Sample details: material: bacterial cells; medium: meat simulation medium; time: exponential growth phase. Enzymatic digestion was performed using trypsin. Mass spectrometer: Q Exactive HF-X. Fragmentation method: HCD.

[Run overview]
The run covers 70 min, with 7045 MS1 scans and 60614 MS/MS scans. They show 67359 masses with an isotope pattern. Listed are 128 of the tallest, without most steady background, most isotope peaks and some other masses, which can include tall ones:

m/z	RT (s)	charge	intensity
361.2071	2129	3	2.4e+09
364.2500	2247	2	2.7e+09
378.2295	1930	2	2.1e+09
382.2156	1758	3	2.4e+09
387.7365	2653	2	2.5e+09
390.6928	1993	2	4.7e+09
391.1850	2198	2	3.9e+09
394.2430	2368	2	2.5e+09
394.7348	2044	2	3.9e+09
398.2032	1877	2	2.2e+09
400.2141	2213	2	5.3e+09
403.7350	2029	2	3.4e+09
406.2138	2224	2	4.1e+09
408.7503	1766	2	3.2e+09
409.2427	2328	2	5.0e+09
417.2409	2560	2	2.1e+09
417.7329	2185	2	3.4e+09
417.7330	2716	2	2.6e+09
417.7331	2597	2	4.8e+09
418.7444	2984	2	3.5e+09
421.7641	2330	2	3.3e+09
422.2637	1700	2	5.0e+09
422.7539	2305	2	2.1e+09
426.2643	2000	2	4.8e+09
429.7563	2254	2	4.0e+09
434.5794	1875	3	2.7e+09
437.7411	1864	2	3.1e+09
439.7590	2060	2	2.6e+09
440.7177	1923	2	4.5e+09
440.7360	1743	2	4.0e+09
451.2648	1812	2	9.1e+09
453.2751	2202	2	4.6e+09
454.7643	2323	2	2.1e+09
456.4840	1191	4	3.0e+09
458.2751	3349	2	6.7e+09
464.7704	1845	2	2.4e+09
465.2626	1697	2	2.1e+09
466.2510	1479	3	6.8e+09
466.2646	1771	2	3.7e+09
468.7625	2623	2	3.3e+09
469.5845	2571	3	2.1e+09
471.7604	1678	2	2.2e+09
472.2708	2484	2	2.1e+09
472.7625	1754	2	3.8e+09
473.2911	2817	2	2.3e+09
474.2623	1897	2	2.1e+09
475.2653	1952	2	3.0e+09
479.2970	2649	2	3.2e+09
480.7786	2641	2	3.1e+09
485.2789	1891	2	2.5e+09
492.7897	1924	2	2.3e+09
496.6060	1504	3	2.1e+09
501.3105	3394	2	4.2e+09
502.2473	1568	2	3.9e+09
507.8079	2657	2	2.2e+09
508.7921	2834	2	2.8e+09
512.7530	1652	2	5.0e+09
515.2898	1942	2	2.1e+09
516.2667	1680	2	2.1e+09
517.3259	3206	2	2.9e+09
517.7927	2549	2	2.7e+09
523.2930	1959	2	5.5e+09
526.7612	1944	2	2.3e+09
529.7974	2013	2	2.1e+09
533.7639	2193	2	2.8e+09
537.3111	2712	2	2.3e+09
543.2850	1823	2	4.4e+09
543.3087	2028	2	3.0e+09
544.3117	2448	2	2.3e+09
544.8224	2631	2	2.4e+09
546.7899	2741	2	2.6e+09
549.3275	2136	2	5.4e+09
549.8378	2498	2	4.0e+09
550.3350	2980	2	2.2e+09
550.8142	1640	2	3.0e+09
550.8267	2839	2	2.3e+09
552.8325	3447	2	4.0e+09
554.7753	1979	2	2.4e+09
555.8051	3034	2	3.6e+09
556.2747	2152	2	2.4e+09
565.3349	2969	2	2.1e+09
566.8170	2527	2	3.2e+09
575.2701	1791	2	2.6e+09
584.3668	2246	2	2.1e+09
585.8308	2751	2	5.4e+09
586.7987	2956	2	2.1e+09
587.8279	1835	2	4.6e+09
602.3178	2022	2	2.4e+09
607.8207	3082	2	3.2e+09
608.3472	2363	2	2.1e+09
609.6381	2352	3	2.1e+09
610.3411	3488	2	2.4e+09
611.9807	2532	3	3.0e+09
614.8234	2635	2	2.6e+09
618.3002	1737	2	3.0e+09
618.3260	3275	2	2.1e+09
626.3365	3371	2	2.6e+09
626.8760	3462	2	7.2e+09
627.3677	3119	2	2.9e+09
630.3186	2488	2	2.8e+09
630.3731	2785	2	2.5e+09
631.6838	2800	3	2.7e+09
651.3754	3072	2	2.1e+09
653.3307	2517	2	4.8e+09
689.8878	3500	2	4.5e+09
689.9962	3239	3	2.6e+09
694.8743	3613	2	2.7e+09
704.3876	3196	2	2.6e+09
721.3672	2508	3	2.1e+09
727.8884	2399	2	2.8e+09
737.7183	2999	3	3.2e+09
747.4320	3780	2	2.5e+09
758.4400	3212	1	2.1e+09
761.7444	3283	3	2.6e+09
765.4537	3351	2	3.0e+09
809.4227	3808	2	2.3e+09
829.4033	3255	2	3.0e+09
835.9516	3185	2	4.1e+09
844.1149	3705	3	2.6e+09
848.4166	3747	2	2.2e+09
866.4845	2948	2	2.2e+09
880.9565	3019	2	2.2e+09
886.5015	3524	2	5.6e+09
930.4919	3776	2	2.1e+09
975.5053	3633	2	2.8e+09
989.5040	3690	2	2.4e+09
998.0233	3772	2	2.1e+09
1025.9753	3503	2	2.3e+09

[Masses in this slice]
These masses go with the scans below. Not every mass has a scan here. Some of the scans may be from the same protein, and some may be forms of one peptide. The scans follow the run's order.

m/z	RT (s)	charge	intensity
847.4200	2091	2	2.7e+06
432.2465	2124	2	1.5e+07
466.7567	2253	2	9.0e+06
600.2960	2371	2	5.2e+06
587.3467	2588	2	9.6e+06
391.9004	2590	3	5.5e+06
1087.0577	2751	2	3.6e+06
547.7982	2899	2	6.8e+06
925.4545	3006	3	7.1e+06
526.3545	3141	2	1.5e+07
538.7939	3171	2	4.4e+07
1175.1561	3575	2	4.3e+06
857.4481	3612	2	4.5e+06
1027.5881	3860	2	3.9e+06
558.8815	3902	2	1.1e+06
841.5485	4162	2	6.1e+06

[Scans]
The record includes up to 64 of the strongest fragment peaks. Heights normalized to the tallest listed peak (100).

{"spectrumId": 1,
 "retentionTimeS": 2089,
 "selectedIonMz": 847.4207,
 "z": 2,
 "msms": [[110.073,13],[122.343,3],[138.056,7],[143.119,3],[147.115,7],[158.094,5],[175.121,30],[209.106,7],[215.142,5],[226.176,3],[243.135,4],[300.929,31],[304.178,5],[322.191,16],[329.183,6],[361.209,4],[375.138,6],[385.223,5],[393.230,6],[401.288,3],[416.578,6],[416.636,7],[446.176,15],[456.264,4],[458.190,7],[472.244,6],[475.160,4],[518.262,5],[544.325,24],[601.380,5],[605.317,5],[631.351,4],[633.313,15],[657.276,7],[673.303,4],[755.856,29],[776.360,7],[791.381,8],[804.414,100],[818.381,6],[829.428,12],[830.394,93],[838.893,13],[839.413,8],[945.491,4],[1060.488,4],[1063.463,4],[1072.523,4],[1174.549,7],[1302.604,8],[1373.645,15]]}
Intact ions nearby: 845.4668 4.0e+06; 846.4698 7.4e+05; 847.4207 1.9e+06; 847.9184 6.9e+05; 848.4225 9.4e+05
Possible identities: no confident match

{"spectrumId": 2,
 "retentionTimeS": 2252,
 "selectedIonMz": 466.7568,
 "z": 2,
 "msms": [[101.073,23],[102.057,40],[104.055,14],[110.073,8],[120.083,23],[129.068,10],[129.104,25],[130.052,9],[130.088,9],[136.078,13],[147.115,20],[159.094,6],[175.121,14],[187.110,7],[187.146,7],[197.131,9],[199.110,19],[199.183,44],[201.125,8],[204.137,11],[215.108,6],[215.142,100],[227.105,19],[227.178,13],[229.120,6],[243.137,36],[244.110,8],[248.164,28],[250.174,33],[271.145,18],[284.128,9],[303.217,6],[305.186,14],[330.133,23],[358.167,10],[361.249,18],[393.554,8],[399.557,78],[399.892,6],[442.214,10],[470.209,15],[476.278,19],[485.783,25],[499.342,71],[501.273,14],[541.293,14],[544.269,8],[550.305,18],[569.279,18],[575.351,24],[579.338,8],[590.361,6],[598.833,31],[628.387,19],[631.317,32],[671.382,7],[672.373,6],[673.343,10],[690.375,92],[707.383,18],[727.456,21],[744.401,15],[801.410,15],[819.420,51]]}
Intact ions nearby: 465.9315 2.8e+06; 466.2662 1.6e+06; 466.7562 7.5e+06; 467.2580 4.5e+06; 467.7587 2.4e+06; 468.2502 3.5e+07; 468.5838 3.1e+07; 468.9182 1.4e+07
Possible identities:
#1 LEDVDLTK (confidence 0.99)
Protein: Lysine-specific permease (C122C_1540, A0ABM9V7W0)
Fragment ions:
147.115,y1 +K
248.164,y2 +T
361.249,y3 +L
476.278,y4 +D
575.351,y5 +V
690.375,y6 +D
819.420,y7 +E
243.137,b2 +LE
358.167,b3 +D
129.104,y1-18
130.088,y1-17
673.343,y6-17
801.410,y7-18
215.142,a2
330.133,int DVD
102.057,Imm-E

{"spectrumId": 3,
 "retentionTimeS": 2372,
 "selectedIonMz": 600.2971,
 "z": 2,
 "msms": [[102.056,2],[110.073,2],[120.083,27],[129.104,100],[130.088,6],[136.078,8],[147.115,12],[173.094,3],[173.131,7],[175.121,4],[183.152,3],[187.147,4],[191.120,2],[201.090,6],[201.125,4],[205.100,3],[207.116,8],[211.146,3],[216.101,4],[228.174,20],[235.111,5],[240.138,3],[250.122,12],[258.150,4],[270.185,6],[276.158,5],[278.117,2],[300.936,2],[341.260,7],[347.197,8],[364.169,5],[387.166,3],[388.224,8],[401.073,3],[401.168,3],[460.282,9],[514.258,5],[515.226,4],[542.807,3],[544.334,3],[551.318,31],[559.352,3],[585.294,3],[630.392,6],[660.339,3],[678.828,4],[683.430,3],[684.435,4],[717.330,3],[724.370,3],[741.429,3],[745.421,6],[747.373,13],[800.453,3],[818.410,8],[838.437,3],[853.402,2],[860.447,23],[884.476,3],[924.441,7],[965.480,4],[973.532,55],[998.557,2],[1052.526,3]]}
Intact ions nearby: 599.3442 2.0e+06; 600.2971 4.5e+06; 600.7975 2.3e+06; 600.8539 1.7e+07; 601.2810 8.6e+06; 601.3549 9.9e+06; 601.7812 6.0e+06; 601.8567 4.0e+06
Possible identities:
#1 FSFASSANPSGK (confidence 0.99)
Protein: Sua5/YciO/YrdC/YwlC family protein (KIJ12_00090, A0A9Q3STV0)
Fragment ions:
147.115,y1 +K
388.224,y4 +PSG
660.339,y7 +SAN
747.373,y8 +S
818.410,y9 +A
965.480,y10 +F
235.111,b2 +FS
129.104,y1-18
130.088,y1-17
364.169,b3-18
207.116,a2
120.083,Imm-F
Probable second peptide in the scan: VKIDDAVLAEK (2+), giving b2 228.174, y2 276.158, b3 341.260, y3 347.197, y4 460.282, y5 559.352, y6 630.392, y7 745.421, y8 860.447, y9 973.532

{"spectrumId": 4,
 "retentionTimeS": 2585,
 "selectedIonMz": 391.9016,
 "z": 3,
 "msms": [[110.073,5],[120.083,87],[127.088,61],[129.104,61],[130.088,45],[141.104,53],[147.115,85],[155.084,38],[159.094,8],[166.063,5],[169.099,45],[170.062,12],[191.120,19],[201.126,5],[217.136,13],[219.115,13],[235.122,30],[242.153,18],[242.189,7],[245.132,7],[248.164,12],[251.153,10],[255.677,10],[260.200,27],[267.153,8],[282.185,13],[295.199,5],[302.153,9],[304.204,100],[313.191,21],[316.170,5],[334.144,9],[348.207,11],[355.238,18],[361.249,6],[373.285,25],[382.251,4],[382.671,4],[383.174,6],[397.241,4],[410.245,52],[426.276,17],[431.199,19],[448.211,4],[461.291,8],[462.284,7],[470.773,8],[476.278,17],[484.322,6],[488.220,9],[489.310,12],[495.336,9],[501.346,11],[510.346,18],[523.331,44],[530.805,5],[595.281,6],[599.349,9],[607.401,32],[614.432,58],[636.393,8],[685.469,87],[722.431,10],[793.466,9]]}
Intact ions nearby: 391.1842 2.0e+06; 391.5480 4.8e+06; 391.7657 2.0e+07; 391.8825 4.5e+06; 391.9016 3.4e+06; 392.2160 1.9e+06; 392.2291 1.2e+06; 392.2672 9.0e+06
Relative to scan 2, this peptide measures about 241.18 Da heavier. Shared peaks include that scan's y1, y2, y3 and y4. Shifted by that mass: scan 2's b2 to 484.322 (b4 here), b3 to 599.349 (b5 here).
Possible identities:
#1 IKLEDVDLTK (confidence 0.90)
Protein: Lysine-specific permease (C122C_1540, A0ABM9V7W0)
Fragment ions:
147.115,y1 +K
248.164,y2 +T
361.249,y3 +L
476.278,y4 +D
530.805,y9^2
242.189,b2 +IK
484.322,b4 +LE
599.349,b5 +D
129.104,y1-18
130.088,y1-17

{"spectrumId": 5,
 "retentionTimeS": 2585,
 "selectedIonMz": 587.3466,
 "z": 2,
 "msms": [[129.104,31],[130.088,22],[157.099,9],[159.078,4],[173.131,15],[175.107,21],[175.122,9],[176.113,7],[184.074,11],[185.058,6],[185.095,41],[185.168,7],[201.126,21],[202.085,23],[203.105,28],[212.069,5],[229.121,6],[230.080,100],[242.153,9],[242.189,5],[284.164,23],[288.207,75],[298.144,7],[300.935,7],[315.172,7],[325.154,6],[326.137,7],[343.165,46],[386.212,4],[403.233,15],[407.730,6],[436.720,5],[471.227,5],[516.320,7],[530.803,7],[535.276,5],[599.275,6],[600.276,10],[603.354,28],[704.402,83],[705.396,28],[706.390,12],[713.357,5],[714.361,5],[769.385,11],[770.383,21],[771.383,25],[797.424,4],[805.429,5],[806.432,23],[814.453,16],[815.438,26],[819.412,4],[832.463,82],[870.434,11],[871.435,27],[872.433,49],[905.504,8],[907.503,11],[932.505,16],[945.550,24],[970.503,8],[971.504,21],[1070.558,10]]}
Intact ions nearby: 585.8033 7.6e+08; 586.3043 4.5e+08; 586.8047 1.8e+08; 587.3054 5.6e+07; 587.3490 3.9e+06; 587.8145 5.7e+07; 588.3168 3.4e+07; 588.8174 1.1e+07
Possible identities:
#1 IKLEDVDLTK (confidence 0.90)
Protein: Lysine-specific permease (C122C_1540, A0ABM9V7W0)
Fragment ions:
819.412,y7
932.505,y8 +L
530.803,y9^2 +K
242.189,b2 +IK
129.104,y1-18
130.088,y1-17

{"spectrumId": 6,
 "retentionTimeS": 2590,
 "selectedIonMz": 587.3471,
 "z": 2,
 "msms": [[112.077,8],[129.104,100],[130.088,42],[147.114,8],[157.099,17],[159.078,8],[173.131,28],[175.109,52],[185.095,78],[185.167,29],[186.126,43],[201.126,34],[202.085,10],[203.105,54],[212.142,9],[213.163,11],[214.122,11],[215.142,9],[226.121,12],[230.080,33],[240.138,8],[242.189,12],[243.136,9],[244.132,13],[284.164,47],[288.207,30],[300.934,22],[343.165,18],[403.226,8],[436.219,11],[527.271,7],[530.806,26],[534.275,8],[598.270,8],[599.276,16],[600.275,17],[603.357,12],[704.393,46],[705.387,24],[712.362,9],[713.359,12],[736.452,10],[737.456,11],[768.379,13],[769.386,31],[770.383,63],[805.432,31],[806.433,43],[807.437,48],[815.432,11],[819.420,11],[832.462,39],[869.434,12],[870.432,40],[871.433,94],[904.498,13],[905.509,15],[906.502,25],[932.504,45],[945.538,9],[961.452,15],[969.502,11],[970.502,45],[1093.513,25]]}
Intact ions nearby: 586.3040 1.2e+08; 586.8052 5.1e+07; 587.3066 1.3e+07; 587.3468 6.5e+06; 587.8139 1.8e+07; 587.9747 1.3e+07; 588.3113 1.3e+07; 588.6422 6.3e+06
The same precursor as scan 5 and at about the same time. The peaks in common include scan 5's b2, y7, y8 and y9^2.
Possible identities:
#1 IKLEDVDLTK (confidence 0.90)
Protein: Lysine-specific permease (C122C_1540, A0ABM9V7W0)
Fragment ions:
147.114,y1 +K
819.420,y7
932.504,y8 +L
530.806,y9^2 +K
242.189,b2 +IK
129.104,y1-18
130.088,y1-17

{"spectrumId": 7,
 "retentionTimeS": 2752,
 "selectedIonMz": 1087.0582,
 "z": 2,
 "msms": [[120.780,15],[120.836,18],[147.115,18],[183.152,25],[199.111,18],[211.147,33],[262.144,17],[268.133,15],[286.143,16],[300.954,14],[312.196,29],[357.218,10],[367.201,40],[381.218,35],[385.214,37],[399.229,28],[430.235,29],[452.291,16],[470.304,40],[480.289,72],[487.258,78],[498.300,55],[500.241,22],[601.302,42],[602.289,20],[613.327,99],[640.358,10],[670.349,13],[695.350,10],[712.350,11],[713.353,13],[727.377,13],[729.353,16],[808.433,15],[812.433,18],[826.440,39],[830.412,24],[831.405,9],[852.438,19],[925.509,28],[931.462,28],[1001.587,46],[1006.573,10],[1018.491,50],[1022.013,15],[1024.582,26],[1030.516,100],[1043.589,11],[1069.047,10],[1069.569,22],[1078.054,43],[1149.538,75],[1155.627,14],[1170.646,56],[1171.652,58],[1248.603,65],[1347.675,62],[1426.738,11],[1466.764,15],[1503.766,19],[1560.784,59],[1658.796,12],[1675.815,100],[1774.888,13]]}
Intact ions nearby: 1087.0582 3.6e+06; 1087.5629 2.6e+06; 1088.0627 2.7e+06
Possible identities:
#1 IPTSVN(+0.98)GGVVVMSTTQNGPADK (confidence 0.99)
Protein: Serine protease, DegP/HtrA, do-like (C122C_1567, A0A9Q3STX5)
Fragment ions:
147.115,y1 +K
262.144,y2 +D
430.235,y4 +PA
487.258,y5 +G
601.302,y6 +N
830.412,y8 +TQ
931.462,y9 +T
1018.491,y10 +S
1149.538,y11 +M
1248.603,y12 +V
1347.675,y13 +V
1503.766,y15 +GV
1560.784,y16 +G
1675.815,y17 +N(+0.98)
1774.888,y18 +V
1030.516,y21^2 +PTS
211.147,b2 +IP
312.196,b3 +T
399.229,b4 +S
498.300,b5 +V
613.327,b6 +N(+0.98)
670.349,b7 +G
727.377,b8 +G
826.440,b9 +V
925.509,b10 +V
1024.582,b11 +V
1155.627,b12 +M
1658.796,y17-17
381.218,b4-18
480.289,b5-18
808.433,b9-18
1006.573,b11-18
1426.738,b15-18
183.152,a2
470.304,a5
1078.054,precursor-18^2
199.111,int PT
268.133,int PTS-18
286.143,int PTS
385.214,int PTSV
500.241,int PTSVN(+0.98)

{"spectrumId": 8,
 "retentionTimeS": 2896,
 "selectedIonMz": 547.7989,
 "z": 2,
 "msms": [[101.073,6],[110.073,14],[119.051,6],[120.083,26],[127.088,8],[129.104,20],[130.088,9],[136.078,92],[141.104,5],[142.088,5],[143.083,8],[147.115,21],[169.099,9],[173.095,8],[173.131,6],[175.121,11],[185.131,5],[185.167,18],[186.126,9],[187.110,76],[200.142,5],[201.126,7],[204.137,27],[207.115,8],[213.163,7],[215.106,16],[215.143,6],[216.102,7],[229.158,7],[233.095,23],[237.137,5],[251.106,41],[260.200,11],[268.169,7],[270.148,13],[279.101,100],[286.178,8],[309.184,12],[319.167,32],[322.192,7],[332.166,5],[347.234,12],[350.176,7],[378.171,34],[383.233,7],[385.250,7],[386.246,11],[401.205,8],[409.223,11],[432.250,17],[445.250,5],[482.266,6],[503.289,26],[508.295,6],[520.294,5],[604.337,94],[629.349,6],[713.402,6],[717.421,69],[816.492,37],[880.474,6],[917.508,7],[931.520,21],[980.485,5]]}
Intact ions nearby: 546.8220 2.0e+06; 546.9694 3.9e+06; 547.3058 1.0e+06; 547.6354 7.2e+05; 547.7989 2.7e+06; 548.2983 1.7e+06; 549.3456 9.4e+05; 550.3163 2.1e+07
Possible identities:
#1 YDVITAIDGK (confidence 0.99)
Protein: Serine protease, DegP/HtrA, do-like (C122C_1567, A0A9Q3STX5)
Fragment ions:
147.115,y1 +K
204.137,y2 +G
319.167,y3 +D
432.250,y4 +I
503.289,y5 +A
604.337,y6 +T
717.421,y7 +I
816.492,y8 +V
931.520,y9 +D
279.101,b2 +YD
378.171,b3 +V
129.104,y1-18
130.088,y1-17
186.126,y2-18
187.110,y2-17
251.106,a2
350.176,a3
173.095,int TA
185.131,int AI
185.167,int VI-28
213.163,int VI
215.106,int DV
215.143,int IT
268.169,int ITA-18
286.178,int ITA
385.250,int VITA
401.205,int TAID
136.078,Imm-Y

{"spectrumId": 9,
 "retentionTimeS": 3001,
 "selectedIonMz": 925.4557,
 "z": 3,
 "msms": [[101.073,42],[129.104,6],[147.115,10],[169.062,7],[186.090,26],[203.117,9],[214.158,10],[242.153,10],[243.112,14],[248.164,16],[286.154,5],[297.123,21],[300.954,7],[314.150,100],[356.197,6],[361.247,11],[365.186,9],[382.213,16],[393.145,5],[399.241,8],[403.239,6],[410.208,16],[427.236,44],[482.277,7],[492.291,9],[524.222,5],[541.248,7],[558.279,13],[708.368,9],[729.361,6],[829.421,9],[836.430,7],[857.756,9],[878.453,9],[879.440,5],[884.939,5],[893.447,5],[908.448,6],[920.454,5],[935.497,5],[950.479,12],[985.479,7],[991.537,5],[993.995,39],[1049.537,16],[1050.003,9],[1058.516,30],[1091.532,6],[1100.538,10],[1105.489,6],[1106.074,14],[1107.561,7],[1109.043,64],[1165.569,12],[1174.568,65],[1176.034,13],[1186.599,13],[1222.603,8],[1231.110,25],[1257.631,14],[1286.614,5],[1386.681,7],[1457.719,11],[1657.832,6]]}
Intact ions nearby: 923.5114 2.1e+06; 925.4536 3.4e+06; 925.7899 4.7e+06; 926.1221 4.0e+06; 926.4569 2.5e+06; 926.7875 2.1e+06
Possible identities:
#1 ANQLMTESNQSLAEAHNVQSEMLTK (confidence 0.99)
Protein: PTS lactose/cellobiose transporter subunit IIA (KII88_00240, A0AB35FWP5)
Fragment ions:
147.115,y1 +K
248.164,y2 +T
361.247,y3 +L
492.291,y4 +M
708.368,y6 +SE
836.430,y7 +Q
935.497,y8 +V
1049.537,y9 +N
1186.599,y10 +H
1257.631,y11 +A
1386.681,y12 +E
1457.719,y13 +A
729.361,y13^2
1657.832,y15 +SL
829.421,y15^2
893.447,y16^2 +Q
950.479,y17^2 +N
993.995,y18^2 +S
1058.516,y19^2 +E
1109.043,y20^2 +T
1174.568,y21^2 +M
1231.110,y22^2 +L
186.090,b2 +AN
314.150,b3 +Q
427.236,b4 +L
558.279,b5 +M
129.104,y1-18
884.939,y16-17^2
985.479,y18-17^2
1050.003,y19-17^2
1100.538,y20-17^2
1165.569,y21-18^2
1222.603,y22-17^2
1286.614,y23-17^2
169.062,b2-17
297.123,b3-17
410.208,b4-17
541.248,b5-17
286.154,a3
399.241,a4
214.158,int QL-28
242.153,int QL
243.112,int NQ
356.197,int NQL
101.073,Imm-Q

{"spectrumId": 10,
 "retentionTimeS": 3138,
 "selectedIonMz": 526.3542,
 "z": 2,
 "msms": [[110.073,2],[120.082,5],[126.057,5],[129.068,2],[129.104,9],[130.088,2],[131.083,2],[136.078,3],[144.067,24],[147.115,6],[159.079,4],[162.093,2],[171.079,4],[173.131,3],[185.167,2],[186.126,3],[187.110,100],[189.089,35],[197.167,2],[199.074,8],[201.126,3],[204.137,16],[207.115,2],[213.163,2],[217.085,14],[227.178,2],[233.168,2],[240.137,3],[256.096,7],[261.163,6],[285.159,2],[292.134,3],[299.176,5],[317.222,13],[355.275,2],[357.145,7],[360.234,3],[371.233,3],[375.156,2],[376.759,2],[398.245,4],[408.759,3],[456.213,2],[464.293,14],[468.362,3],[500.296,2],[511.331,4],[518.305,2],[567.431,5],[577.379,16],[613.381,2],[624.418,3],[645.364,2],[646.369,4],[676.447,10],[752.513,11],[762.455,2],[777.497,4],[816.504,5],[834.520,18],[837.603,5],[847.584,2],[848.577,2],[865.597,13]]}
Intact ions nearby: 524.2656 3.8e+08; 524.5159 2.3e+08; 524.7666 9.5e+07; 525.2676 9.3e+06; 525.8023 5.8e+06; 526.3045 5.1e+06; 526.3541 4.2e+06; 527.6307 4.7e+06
Possible identities:
#1 KIILVQGLPA (confidence 0.98)
Protein: DUF1304 domain-containing protein (C122C_1662, A0A9Q3XVH9)
Fragment ions:
187.110,y2 +PA
355.275,b3 +KII
468.362,b4 +L
567.431,b5 +V
752.513,b7 +QG
376.759,b7^2
865.597,b8 +L
847.584,b8-18
848.577,b8-17
837.603,a8
285.159,int VQG
299.176,int QGL
398.245,int LVQG

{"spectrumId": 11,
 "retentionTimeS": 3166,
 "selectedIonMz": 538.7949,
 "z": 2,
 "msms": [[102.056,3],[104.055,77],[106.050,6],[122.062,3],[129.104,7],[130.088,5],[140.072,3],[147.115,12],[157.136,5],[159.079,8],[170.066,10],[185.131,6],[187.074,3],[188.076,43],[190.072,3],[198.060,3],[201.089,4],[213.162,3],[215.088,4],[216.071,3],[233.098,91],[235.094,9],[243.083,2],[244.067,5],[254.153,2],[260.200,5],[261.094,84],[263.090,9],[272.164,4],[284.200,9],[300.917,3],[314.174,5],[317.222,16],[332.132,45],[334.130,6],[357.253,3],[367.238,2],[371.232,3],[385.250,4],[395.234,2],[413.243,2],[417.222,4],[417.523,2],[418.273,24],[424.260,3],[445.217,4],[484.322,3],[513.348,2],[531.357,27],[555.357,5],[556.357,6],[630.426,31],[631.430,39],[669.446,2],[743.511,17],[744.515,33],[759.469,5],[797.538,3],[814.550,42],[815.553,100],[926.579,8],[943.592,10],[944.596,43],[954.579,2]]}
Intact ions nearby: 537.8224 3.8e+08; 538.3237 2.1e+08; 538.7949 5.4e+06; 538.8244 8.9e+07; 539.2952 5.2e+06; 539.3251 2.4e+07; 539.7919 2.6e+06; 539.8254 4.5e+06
Possible identities:
#1 DAMTDLAVLK (confidence 0.90)
Protein: Serine protease, DegP/HtrA, do-like (C122C_1567, A0A9Q3STX5)
Fragment ions:
147.115,y1 +K
260.200,y2 +L
759.469,y7
187.074,b2 +DA
129.104,y1-18
130.088,y1-17
371.232,y7-18^2
159.079,a2
104.055,Imm-M

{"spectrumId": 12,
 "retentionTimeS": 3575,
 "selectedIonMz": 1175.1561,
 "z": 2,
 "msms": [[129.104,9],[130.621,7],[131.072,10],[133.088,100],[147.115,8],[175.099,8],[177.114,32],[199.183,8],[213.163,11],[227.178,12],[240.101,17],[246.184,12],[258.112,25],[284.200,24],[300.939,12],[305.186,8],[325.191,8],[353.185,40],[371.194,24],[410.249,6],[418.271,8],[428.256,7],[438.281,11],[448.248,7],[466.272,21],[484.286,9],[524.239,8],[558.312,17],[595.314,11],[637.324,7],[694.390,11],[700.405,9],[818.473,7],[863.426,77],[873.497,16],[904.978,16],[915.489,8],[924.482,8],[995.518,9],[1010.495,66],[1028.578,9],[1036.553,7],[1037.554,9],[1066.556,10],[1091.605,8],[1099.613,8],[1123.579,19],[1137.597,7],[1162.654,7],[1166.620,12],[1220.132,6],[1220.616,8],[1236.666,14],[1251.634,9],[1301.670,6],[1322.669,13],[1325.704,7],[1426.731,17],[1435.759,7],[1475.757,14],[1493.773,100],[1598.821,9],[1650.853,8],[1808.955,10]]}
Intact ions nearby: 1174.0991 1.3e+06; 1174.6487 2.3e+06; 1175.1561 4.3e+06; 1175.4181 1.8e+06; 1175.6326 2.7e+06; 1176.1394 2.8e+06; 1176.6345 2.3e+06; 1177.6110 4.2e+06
Possible identities:
#1 VLAIGSPLGSEYASSVTEGIISAK (confidence 0.90)
Protein: Serine protease, DegP/HtrA, do-like (C122C_1567, A0A9Q3STX5)
Fragment ions:
147.115,y1 +K
305.186,y3 +SA
418.271,y4 +I
818.473,y8
1091.605,y11 +SSV
1162.654,y12 +A
1325.704,y13 +Y
1598.821,y16 +GSE
1808.955,y18 +PL
904.978,y18^2
213.163,b2 +VL
284.200,b3 +A
129.104,y1-18
700.405,y7-17
1166.620,precursor-17^2
Probable second peptide in the scan: KLESLESQLANAAATEVFSDVK (2+), giving y2 246.184, y4 448.248, y5 595.314, y6 694.390, b8 915.489, y8 924.482, y9 995.518, b9 1028.578, y10 1066.556, b10 1099.613, y11 1137.597, y12 1251.634, y13 1322.669, y14 1435.759, y16 1650.853

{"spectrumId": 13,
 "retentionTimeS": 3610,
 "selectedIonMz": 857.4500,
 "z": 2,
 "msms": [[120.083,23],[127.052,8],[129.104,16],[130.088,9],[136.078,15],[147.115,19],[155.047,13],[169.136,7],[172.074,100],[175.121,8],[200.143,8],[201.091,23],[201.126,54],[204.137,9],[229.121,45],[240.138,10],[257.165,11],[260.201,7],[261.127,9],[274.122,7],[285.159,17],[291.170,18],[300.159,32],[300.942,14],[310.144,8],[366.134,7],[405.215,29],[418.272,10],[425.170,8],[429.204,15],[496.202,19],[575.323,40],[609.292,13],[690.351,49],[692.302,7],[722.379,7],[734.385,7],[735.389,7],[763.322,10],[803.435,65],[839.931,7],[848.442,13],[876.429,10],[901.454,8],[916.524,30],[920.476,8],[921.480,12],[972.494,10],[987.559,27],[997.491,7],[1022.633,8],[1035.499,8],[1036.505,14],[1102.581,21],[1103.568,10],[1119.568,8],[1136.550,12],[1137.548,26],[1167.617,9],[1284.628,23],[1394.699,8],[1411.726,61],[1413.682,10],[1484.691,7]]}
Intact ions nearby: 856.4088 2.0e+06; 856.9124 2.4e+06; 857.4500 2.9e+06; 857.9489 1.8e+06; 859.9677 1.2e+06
Possible identities: unknown

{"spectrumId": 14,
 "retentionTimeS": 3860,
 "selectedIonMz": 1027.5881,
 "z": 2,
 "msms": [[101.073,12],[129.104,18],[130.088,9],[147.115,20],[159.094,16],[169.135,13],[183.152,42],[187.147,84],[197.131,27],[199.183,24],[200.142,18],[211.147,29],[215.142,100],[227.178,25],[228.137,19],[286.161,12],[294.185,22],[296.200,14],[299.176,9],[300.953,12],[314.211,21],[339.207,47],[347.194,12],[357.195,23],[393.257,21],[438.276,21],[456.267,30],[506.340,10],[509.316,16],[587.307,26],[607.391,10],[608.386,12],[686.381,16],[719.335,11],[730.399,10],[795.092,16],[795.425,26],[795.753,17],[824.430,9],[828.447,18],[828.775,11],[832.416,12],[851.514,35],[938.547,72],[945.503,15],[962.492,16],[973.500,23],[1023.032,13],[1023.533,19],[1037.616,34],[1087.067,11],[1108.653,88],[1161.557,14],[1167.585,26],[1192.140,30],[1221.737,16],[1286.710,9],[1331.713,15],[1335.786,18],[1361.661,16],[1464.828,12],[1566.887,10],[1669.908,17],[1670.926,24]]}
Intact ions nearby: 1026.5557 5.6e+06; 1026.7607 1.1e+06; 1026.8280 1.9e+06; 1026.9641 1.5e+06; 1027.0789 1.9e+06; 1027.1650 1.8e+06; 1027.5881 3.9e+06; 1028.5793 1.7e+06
Possible identities:
#1 LLSSSTENIAVSPFTIVFK isolated at M+1 (confidence 0.90)
Protein: Lysine-specific permease (C122C_1540, A0ABM9V7W0)
Fragment ions:
147.115,y1 +K
294.185,y2 +F
393.257,y3 +V
506.340,y4 +I
607.391,y5 +T
851.514,y7 +PF
938.547,y8 +S
1037.616,y9 +V
1108.653,y10 +A
1221.737,y11 +I
1335.786,y12 +N
1464.828,y13 +E
227.178,b2 +LL
314.211,b3 +S
832.416,b8
945.503,b9 +I
129.104,y1-18
130.088,y1-17
296.200,b3-18
199.183,a2
299.176,int NIA

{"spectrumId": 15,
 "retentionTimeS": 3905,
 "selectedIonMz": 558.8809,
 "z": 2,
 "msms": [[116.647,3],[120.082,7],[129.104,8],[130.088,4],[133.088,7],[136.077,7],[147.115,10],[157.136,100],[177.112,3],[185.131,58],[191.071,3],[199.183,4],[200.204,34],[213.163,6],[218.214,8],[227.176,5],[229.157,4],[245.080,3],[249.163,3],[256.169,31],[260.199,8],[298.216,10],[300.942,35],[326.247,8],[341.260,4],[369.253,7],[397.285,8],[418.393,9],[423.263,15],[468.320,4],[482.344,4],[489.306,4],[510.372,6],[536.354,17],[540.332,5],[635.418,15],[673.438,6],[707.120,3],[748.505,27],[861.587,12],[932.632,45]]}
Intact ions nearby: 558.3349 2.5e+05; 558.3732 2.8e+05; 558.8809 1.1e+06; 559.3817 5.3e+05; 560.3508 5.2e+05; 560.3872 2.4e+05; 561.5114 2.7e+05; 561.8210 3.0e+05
Possible identities:
#1 AIALLVLYLK (confidence 0.99)
Protein: DUF1304 domain-containing protein (C122C_1662, A0A9Q3XVH9)
Fragment ions:
147.115,y1 +K
260.199,y2 +L
423.263,y3 +Y
536.354,y4 +L
635.418,y5 +V
748.505,y6 +L
861.587,y7 +L
932.632,y8 +A
185.131,b2 +AI
256.169,b3 +A
369.253,b4 +L
482.344,b5 +L
129.104,y1-18
130.088,y1-17
157.136,a2
341.260,a4
199.183,int LL-28
213.163,int LV
227.176,int LL
298.216,int IAL
326.247,int LLV
397.285,int ALLV
136.077,Imm-Y

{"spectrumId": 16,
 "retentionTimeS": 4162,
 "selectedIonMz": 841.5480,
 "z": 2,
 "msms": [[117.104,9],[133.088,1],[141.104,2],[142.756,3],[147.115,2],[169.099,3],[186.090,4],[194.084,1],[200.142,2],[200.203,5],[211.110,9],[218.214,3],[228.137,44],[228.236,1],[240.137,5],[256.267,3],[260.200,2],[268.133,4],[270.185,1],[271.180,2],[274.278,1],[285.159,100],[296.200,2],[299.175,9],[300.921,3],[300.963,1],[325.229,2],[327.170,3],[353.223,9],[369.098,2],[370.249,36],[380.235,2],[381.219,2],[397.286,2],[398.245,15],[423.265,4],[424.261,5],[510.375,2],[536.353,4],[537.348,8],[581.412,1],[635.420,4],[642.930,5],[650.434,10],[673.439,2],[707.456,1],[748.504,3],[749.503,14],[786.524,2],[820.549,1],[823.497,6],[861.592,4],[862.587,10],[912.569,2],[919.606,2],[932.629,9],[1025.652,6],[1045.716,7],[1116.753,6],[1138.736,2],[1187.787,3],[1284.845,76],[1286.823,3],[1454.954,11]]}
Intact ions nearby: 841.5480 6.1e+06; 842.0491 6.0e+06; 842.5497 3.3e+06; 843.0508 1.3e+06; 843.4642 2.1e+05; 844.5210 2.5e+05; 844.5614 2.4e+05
Against scan 15, this peptide measures about 565.33 Da heavier. The peaks in common include that scan's y1, y2, y3, y4, y5, y6, y7 and y8.
Possible identities:
#1 VQGLPAAIALLVLYLK (confidence 0.99)
Protein: DUF1304 domain-containing protein (C122C_1662, A0A9Q3XVH9)
Fragment ions:
147.115,y1 +K
260.200,y2 +L
423.265,y3 +Y
536.353,y4 +L
635.420,y5 +V
748.504,y6 +L
861.592,y7 +L
932.629,y8 +A
1045.716,y9 +I
1116.753,y10 +A
1187.787,y11 +A
1284.845,y12 +P
642.930,y12^2
1454.954,y14 +GL
228.137,b2 +VQ
285.159,b3 +G
398.245,b4 +L
211.110,b2-17
268.133,b3-17
380.235,b4-18
381.219,b4-17
200.142,a2
370.249,a4
141.104,int PA-28
169.099,int PA
186.090,int QG
240.137,int PAA
299.175,int QGL
353.223,int LPAA
397.286,int ALLV
424.261,int PAAIA
537.348,int PAAIAL

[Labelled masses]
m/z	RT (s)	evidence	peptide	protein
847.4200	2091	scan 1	unlabelled	-
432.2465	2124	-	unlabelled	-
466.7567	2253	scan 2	LEDVDLTK	Lysine-specific permease (A0ABM9V7W0)
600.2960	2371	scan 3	FSFASSANPSGK	Sua5/YciO/YrdC/YwlC family protein (A0A9Q3STV0)
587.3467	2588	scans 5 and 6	IKLEDVDLTK	Lysine-specific permease (A0ABM9V7W0)
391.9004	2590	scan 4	IKLEDVDLTK	Lysine-specific permease (A0ABM9V7W0)
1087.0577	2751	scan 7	IPTSVN(+0.98)GGVVVMSTTQNGPADK	Serine protease, DegP/HtrA, do-like (A0A9Q3STX5)
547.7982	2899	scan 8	YDVITAIDGK	Serine protease, DegP/HtrA, do-like (A0A9Q3STX5)
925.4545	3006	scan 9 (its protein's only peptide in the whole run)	ANQLMTESNQSLAEAHNVQSEMLTK	PTS lactose/cellobiose transporter subunit IIA (A0AB35FWP5) (rests on one peptide)
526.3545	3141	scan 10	KIILVQGLPA	DUF1304 domain-containing protein (A0A9Q3XVH9)
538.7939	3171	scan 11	DAMTDLAVLK	Serine protease, DegP/HtrA, do-like (A0A9Q3STX5)
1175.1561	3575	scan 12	VLAIGSPLGSEYASSVTEGIISAK	Serine protease, DegP/HtrA, do-like (A0A9Q3STX5)
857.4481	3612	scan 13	unlabelled	-
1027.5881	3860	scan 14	LLSSSTENIAVSPFTIVFK isolated at M+1	Lysine-specific permease (A0ABM9V7W0)
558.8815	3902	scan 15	AIALLVLYLK	DUF1304 domain-containing protein (A0A9Q3XVH9)
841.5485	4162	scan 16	VQGLPAAIALLVLYLK	DUF1304 domain-containing protein (A0A9Q3XVH9)

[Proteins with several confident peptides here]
- Scans 2, 4, 5, 6 and 14: 3 peptides of Lysine-specific permease (C122C_1540, A0ABM9V7W0). These scans cover residues 265-283 and 468-477 of its 479 residues.
- Scans 7, 8, 11 and 12: 4 peptides of Serine protease, DegP/HtrA, do-like (C122C_1567, A0A9Q3STX5). These scans cover residues 133-142, 166-189, 299-320 and 326-335 of its 379 residues.
- Scans 10, 15 and 16: 3 peptides of DUF1304 domain-containing protein (C122C_1662, A0A9Q3XVH9). These scans cover residues 100-119 of its 119 residues.